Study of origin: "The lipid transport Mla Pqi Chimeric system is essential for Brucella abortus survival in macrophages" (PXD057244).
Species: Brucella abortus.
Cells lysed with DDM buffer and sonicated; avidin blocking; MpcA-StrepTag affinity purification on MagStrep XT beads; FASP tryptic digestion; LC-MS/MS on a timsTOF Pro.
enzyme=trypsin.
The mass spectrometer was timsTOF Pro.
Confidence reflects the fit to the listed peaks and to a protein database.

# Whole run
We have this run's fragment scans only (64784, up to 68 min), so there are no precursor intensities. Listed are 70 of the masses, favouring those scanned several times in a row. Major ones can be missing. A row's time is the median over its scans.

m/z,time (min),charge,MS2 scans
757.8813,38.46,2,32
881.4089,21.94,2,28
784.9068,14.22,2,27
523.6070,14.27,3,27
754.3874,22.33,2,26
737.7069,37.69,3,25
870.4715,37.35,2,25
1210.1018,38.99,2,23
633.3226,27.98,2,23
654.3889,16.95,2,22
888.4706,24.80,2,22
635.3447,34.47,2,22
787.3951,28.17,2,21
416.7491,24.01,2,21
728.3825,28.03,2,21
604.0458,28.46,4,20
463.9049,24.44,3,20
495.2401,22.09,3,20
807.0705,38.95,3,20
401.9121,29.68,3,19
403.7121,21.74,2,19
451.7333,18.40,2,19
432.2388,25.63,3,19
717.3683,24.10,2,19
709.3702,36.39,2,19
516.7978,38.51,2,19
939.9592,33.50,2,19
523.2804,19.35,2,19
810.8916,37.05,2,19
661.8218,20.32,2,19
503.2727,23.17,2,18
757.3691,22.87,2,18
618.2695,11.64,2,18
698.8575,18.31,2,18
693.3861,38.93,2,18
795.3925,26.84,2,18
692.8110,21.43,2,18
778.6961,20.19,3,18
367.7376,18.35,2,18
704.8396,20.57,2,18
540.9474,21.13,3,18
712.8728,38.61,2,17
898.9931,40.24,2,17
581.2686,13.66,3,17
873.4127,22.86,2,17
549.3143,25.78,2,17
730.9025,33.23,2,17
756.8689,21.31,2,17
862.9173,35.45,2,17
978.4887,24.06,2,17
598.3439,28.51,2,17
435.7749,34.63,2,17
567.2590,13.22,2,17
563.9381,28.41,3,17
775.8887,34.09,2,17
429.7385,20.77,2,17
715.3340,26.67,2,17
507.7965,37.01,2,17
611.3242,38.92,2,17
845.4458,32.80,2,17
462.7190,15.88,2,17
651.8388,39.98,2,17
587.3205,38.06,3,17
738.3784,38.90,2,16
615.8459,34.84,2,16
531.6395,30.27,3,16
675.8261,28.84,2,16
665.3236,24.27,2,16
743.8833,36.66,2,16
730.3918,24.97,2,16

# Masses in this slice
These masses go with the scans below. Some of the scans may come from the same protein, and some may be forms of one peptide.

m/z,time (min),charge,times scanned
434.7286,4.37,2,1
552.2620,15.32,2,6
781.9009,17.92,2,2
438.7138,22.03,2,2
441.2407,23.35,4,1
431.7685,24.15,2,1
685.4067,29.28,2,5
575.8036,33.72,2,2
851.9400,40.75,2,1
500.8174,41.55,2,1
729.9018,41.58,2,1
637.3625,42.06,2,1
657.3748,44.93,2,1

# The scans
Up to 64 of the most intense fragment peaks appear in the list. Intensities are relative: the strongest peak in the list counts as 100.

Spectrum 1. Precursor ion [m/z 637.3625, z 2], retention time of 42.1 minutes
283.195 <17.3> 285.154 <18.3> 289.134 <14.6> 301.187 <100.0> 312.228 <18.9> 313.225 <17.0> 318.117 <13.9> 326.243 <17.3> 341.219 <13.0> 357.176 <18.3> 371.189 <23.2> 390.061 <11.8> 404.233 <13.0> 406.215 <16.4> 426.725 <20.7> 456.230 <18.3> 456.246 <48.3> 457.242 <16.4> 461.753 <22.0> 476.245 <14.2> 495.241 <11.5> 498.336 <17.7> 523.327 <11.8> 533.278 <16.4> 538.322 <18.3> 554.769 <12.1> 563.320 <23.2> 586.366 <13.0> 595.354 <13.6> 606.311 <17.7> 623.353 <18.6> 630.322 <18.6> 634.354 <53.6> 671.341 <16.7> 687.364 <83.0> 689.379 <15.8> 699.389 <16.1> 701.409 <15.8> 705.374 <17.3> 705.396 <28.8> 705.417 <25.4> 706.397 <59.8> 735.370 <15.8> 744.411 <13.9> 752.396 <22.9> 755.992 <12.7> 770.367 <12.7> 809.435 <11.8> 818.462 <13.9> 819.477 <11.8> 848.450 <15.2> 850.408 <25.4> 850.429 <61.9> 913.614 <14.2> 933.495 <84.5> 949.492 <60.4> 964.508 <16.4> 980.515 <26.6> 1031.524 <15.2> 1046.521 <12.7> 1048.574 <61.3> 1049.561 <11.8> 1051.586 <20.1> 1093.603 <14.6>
Marked peaks: 301.187 = y3, 313.225 = a4, 341.219 = b4, 456.246 = b5, 563.320 = y5, 634.354 = y6, 705.396 = y7, 933.495 = y9
Assignment: AGVLDIAAYVPGK 0.99
Source protein: Histidinol-phosphate aminotransferase (hisC, Q57AR7)

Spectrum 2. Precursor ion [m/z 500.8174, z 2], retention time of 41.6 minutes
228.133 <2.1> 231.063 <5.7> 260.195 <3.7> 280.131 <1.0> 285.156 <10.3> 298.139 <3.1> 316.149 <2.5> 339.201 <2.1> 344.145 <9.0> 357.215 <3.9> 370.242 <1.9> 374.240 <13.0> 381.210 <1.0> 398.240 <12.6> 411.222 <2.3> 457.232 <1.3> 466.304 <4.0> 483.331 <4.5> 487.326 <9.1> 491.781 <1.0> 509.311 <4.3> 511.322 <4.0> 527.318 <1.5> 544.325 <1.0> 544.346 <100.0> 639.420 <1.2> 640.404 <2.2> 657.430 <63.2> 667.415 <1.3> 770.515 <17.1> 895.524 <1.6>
Marked peaks: none
Assignment: no peptide assigned
A peptide near this m/z would explain some peaks: DDLLGINLK [z=2] - 231.063 = b2, 260.195 = y2, 344.145 = b3, 374.240 = y3, 457.232 = b4, 487.326 = y4, 544.346 = y5, 657.430 = y6, 770.515 = y7

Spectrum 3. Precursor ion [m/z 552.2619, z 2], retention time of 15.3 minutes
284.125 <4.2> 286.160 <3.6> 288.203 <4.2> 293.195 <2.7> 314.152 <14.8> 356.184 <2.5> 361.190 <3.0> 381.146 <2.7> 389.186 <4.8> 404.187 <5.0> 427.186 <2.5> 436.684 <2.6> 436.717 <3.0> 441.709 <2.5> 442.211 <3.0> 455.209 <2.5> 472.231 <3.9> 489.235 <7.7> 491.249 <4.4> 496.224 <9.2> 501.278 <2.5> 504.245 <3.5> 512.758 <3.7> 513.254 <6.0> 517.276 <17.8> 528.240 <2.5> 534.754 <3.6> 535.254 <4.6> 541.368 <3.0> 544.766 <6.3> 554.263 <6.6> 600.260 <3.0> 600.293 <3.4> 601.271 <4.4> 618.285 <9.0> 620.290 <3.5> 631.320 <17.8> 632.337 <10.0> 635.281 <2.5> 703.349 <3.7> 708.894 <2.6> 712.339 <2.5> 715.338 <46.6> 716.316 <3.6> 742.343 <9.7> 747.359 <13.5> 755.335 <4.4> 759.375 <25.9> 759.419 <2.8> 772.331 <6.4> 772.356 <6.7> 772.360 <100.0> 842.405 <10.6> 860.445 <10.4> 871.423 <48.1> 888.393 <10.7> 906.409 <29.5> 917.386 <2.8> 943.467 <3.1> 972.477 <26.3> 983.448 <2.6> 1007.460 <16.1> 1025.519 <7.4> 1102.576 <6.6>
Marked peaks: 284.125 = GPE internal, 314.152 = b3-H2O, 361.190 = a4, 389.186 = b4, 427.186 = PEEA internal, 618.285 = y5, 715.338 = y6, 755.335 = y7-NH3, 772.360 = y7, 871.423 = y8, 972.477 = y9
Assignment: MTVGPEEANR 0.99
Source protein: Histidinol-phosphate aminotransferase (hisC, Q57AR7)

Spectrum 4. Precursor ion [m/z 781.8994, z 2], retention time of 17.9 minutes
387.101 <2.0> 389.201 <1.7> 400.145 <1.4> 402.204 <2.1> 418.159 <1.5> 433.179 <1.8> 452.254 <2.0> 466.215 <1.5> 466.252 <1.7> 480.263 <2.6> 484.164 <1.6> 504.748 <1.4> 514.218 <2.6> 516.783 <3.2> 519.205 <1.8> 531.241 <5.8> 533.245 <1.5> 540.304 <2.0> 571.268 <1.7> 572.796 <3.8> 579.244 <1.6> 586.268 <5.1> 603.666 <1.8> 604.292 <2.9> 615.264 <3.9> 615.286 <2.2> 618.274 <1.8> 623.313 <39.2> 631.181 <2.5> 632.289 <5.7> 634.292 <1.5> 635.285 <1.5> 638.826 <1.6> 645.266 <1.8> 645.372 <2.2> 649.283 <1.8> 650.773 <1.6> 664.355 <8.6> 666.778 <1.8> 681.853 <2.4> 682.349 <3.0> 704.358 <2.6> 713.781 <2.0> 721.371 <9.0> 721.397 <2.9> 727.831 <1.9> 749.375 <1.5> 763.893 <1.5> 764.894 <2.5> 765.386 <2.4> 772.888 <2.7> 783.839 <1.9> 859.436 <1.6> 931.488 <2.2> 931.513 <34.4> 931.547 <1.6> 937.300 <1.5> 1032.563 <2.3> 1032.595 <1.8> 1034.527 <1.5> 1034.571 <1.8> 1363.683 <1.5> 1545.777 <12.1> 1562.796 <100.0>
Marked peaks: 402.204 = b4, 418.159 = SSNE internal, 452.254 = PLGPS internal, 466.252 = y9++, 480.263 = y4, 514.218 = b5-NH3, 516.783 = y10++, 531.241 = b5, 572.796 = y11-NH3++, 604.292 = a6, 615.264 = b6-NH3, 632.289 = b6, 664.355 = y6, 681.853 = y13++, 682.349 = y13++ M+1, 704.358 = y7-NH3, 721.371 = y7, 772.888 = precursor-H2O++, 931.513 = y9, 1032.563 = y10, 1562.796 = precursor
Assignment: LSSNETPLGPSPHAR 0.99
Source protein: Histidinol-phosphate aminotransferase (hisC, Q57AR7)

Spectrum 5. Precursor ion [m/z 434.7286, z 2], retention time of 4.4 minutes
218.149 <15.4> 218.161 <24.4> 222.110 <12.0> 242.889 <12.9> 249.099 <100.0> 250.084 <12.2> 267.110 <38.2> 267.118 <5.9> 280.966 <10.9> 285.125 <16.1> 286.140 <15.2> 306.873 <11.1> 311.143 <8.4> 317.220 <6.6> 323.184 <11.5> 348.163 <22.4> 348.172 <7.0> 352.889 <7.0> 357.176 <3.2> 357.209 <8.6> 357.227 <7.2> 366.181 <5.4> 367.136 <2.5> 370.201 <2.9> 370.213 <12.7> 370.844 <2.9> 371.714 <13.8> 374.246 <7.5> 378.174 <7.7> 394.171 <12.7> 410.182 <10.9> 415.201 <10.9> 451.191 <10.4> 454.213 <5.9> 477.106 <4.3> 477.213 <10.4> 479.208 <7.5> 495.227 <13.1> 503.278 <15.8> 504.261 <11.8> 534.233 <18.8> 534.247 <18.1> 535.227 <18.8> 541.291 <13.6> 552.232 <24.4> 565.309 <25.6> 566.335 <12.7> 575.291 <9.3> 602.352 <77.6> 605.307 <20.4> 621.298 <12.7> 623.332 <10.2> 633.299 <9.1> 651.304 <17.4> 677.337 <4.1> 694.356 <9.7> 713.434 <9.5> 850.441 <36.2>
Marked peaks: 218.149 = y2, 249.099 = b2-H2O, 267.110 = b2, 286.140 = VEG internal, 317.220 = y3, 348.163 = b3-H2O, 357.176 = EGVA internal, 357.209 = y4-NH3, 366.181 = b3, 370.213 = y7++, 374.246 = y4, 477.213 = b4-H2O, 495.227 = b4, 503.278 = y5, 534.233 = b5-H2O, 552.232 = b5, 602.352 = y6, 633.299 = b6-H2O, 651.304 = b6
Assignment: EHVEGVAK 0.99
Source protein: Histidinol-phosphate aminotransferase (hisC, Q57AR7)

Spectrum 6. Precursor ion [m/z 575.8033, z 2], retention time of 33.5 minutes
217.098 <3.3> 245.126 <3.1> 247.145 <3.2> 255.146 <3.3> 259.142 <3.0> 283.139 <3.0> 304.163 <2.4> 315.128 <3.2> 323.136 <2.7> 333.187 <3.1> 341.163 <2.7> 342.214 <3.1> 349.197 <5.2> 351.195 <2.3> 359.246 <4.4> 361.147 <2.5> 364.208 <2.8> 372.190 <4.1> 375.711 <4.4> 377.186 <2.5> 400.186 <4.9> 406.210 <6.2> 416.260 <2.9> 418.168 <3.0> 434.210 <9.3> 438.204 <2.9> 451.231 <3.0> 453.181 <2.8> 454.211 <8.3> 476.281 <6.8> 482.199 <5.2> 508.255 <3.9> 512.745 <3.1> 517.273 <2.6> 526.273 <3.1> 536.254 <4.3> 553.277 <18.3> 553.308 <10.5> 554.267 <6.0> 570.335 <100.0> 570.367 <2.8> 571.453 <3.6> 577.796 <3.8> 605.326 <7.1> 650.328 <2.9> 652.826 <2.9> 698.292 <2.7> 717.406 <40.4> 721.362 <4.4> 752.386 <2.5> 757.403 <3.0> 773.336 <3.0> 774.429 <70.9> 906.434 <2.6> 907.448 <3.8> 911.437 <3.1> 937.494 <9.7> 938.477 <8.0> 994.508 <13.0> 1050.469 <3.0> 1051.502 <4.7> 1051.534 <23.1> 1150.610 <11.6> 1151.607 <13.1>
Marked peaks: 283.139 = PNA internal, 342.214 = y3-NH3, 359.246 = y3, 377.186 = b4, 406.210 = a5, 434.210 = b5, 526.273 = y10++, 553.308 = y5-NH3, 570.335 = y5, 717.406 = y6, 757.403 = y7-NH3, 774.429 = y7, 937.494 = y8, 994.508 = y9, 1051.534 = y10, 1150.610 = precursor, 1151.607 = precursor M+1
Assignment: VGGYGFPNALR 0.99
Source protein: Histidinol-phosphate aminotransferase (hisC, Q57AR7)

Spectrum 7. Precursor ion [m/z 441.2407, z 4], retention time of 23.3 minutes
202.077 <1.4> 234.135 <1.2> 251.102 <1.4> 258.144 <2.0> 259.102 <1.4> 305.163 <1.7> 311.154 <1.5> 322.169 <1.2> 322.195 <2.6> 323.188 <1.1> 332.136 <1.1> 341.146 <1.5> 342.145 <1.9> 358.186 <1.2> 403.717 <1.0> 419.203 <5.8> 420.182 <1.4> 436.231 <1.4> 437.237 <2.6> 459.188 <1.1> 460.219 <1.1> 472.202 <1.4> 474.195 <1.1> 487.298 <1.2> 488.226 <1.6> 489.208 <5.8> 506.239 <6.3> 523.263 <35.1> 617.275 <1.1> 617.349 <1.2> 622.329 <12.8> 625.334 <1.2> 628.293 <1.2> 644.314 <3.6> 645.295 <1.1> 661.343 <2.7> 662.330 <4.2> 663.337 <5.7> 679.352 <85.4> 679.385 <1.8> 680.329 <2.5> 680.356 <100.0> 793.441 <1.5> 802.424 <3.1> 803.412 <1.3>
Marked peaks: none
Assignment: none found
A peptide near this m/z would explain some peaks: SIGVSNFR [z=2] - 258.144 = b3, 436.231 = y3, 523.263 = y4, 622.329 = y5, 679.352 = y6

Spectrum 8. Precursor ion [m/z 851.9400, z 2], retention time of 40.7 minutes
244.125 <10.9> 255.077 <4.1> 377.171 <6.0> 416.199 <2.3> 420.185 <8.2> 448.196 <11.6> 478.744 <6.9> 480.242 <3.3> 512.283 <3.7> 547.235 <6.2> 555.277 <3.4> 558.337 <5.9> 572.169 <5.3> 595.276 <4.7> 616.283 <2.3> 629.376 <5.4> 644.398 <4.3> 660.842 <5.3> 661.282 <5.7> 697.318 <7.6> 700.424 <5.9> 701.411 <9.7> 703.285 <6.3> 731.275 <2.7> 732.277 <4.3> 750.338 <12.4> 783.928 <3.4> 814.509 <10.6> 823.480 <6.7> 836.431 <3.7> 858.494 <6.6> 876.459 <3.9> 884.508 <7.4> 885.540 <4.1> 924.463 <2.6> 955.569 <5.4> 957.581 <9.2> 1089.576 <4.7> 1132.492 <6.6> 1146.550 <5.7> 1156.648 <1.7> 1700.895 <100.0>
Marked peaks: 416.199 = b4, 547.235 = b5, 558.337 = y6, 629.376 = y7, 661.282 = b6, 700.424 = y8, 731.275 = b7-NH3, 955.569 = y11, 1156.648 = y13
Assignment: GPFNMNSAAIAAGAAAIR 0.90
Source protein: Histidinol-phosphate aminotransferase (hisC, Q57AR7)

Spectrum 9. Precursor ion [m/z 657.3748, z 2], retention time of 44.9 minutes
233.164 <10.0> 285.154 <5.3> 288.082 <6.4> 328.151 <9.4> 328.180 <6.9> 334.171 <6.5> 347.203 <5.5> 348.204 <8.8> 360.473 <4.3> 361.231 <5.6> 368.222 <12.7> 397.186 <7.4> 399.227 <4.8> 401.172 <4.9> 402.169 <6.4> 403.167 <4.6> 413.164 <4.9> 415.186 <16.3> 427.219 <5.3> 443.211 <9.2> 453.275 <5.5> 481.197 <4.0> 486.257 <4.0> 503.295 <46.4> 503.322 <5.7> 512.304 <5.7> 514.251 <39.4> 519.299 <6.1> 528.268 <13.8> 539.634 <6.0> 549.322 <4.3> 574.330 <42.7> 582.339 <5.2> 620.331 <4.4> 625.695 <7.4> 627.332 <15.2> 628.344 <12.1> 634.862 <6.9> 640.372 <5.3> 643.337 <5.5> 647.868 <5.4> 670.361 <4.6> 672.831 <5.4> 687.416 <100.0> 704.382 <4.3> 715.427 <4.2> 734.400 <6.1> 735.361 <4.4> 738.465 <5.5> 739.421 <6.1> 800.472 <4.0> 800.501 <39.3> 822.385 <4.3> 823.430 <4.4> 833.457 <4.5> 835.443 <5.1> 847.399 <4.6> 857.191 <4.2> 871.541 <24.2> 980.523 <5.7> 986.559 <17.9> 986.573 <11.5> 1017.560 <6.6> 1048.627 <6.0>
Marked peaks: 347.203 = y3, 443.211 = b4, 486.257 = a5, 503.295 = y5, 514.251 = b5, 574.330 = y6, 627.332 = b6, 687.416 = y7, 800.501 = y8, 871.541 = y9, 986.559 = y10
Assignment: IDVDAILAGVTAR 0.99
Source protein: Histidinol-phosphate aminotransferase (hisC, Q57AR7)

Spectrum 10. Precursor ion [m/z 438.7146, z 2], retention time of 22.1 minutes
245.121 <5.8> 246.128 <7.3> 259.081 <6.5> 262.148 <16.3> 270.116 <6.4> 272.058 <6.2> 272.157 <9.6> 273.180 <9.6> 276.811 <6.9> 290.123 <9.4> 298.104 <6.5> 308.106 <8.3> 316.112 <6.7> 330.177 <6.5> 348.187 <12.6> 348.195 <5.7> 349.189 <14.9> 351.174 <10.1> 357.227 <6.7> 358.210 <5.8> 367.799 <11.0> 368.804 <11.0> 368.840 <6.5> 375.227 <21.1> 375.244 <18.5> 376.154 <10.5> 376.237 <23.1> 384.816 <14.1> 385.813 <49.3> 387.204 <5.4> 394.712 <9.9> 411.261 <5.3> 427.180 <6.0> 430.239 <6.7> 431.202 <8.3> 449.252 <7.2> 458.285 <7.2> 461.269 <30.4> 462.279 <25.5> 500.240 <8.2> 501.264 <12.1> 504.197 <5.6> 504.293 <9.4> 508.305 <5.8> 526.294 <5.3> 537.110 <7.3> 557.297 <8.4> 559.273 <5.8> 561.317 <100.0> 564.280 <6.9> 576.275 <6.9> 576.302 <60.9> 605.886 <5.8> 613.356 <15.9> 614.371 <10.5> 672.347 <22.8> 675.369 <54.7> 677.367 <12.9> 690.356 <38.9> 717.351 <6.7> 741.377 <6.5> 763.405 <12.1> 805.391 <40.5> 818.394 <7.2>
Marked peaks: 245.121 = y2-NH3, 262.148 = y2, 272.157 = y4-H2O++, 298.104 = b3-H2O, 316.112 = b3, 357.227 = y3-H2O, 358.210 = y3-NH3, 387.204 = WLS internal, 561.317 = y4, 672.347 = y5-H2O, 690.356 = y5, 805.391 = y6
Assignment: ADEWLSR 0.95
Source protein: Histidinol-phosphate aminotransferase (hisC, Q57AR7)

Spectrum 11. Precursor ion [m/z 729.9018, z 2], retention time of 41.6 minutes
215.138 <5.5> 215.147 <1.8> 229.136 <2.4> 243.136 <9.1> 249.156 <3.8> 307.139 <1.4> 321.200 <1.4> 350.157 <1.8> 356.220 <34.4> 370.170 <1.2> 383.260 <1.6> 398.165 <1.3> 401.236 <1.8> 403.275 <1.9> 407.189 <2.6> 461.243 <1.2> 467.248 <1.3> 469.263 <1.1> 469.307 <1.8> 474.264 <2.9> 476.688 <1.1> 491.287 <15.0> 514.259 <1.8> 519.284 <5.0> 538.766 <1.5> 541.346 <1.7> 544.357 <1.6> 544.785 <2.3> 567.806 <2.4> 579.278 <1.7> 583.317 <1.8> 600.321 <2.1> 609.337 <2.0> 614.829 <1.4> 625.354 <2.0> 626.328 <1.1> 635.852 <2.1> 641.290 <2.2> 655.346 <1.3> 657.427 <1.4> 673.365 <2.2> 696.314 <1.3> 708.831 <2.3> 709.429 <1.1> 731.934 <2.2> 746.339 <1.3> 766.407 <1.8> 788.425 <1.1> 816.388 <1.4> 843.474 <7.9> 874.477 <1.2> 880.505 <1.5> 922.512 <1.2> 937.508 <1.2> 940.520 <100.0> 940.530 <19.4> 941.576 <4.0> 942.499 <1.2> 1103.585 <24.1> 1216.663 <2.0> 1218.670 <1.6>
Marked peaks: 215.138 = a2, 243.136 = b2, 356.220 = b3, 491.287 = a4, 519.284 = b4, 600.321 = y11-NH3++, 673.365 = y12++, 843.474 = y8, 922.512 = y9-H2O, 940.520 = y9, 1103.585 = y10, 1216.663 = y11
Assignment: LELYPDGQALALR 0.90
Source protein: Histidinol-phosphate aminotransferase (hisC, Q57AR7)

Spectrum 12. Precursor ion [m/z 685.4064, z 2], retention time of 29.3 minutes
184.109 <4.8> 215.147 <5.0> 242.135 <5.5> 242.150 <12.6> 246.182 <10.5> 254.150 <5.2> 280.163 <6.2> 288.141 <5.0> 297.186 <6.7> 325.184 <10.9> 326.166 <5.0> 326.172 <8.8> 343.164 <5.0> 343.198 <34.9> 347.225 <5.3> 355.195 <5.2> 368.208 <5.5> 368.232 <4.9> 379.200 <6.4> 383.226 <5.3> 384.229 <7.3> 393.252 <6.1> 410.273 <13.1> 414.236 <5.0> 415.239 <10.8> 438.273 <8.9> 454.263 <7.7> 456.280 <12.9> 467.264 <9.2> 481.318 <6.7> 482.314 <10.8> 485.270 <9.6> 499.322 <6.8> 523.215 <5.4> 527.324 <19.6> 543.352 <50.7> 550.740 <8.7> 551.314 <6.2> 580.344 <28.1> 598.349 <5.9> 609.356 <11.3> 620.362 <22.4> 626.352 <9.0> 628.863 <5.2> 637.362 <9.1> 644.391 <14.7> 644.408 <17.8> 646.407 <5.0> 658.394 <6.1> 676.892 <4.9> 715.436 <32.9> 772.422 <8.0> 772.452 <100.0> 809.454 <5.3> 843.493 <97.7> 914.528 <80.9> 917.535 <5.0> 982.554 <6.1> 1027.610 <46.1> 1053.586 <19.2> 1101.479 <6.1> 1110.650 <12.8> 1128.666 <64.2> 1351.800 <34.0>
Marked peaks: 242.150 = b2, 246.182 = y2, 325.184 = b3-H2O, 326.172 = b3-NH3, 343.198 = b3, 347.225 = y3, 414.236 = QTLA internal, 438.273 = b4-H2O, 456.280 = b4, 499.322 = a5, 527.324 = b5, 543.352 = y5, 580.344 = b6-H2O, 598.349 = b6, 620.362 = y13-NH3++, 628.863 = y13++, 637.362 = b7-H2O, 644.391 = y6, 676.892 = precursor-NH3++, 715.436 = y7, 772.452 = y8, 809.454 = b9-H2O, 843.493 = y9, 914.528 = y10, 1027.610 = y11, 1110.650 = y12-H2O, 1128.666 = y12
Assignment: IQTLAAGATPVTVK 0.99
Source protein: Histidinol-phosphate aminotransferase (hisC, Q57AR7)

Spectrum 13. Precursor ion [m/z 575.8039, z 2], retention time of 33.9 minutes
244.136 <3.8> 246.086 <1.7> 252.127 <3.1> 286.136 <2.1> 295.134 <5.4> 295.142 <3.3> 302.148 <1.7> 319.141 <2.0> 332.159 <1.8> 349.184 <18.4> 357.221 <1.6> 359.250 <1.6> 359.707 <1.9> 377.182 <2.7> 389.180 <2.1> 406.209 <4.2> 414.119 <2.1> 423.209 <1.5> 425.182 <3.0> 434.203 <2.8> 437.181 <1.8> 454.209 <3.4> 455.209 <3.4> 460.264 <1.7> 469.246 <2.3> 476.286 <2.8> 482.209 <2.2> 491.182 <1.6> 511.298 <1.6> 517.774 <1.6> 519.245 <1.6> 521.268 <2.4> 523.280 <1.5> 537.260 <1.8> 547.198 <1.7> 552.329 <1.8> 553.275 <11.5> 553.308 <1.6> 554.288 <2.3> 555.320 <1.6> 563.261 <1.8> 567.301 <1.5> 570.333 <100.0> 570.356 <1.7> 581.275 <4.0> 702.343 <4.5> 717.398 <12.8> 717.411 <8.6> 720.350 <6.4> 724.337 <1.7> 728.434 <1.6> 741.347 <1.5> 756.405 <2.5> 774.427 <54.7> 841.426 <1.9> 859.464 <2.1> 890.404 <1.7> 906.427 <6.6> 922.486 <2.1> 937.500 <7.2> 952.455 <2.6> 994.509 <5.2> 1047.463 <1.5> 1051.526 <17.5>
The same precursor as scan 6 and at about the same time. Shared peaks include scan 6's b4, b5, y5, y6, y7, y8, y9 and y10.
Marked peaks: 302.148 = GFP internal, 349.184 = a4, 377.182 = b4, 406.209 = a5, 425.182 = GYGF internal, 434.203 = b5, 469.246 = y8++, 553.275 = a6, 553.308 = y5-NH3, 563.261 = b6-H2O, 567.301 = precursor-NH3++, 570.333 = y5, 581.275 = b6, 717.398 = y6, 774.427 = y7, 937.500 = y8, 994.509 = y9, 1051.526 = y10
Assignment: VGGYGFPNALR 0.99
Source protein: Histidinol-phosphate aminotransferase (hisC, Q57AR7)

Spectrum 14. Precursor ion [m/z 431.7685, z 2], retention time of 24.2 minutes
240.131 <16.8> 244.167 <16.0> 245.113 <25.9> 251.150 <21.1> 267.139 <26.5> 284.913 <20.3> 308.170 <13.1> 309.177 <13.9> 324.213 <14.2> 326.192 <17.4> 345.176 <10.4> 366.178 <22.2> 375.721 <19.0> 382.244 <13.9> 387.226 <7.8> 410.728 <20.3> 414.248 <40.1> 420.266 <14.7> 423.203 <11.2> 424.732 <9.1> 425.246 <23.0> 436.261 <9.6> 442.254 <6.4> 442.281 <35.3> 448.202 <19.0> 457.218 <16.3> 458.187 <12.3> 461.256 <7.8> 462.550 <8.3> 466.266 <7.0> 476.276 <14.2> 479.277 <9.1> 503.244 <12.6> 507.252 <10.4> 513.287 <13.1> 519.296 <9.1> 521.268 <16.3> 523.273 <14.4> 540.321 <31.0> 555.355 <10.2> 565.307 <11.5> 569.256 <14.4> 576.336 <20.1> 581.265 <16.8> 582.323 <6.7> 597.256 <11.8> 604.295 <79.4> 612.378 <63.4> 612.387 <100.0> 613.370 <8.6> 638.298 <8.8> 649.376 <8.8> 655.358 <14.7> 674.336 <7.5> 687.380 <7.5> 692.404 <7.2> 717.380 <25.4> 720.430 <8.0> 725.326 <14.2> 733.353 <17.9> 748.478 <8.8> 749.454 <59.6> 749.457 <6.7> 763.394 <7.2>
Marked peaks: 251.150 = b2, 308.170 = b3, 425.246 = y4-NH3, 442.281 = y4, 555.355 = y5, 612.387 = y6, 749.454 = y7
Assignment: IHGLPGLR 0.98
Source protein: Histidinol-phosphate aminotransferase (hisC, Q57AR7)

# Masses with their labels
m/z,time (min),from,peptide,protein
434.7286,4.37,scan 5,EHVEGVAK,hisC
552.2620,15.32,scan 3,MTVGPEEANR,hisC
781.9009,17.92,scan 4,LSSNETPLGPSPHAR,hisC
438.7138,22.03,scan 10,ADEWLSR,hisC
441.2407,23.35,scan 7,no label,-
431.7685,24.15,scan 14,IHGLPGLR,hisC
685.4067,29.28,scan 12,IQTLAAGATPVTVK,hisC
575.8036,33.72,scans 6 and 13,VGGYGFPNALR,hisC
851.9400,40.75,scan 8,GPFNMNSAAIAAGAAAIR,hisC
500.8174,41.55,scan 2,no label,-
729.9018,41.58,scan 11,LELYPDGQALALR,hisC
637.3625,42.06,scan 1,AGVLDIAAYVPGK,hisC
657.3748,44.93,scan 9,IDVDAILAGVTAR,hisC

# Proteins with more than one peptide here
- Scans 1, 3, 4, 5, 6, 8, 9, 10, 11, 12, 13 and 14: 11 peptides of Histidinol-phosphate aminotransferase (hisC, Q57AR7). These scans cover residues 11-31, 35-49, 59-71, 121-134, 140-152, 224-231, 250-267, 320-326 and 334-354 of its 365 residues.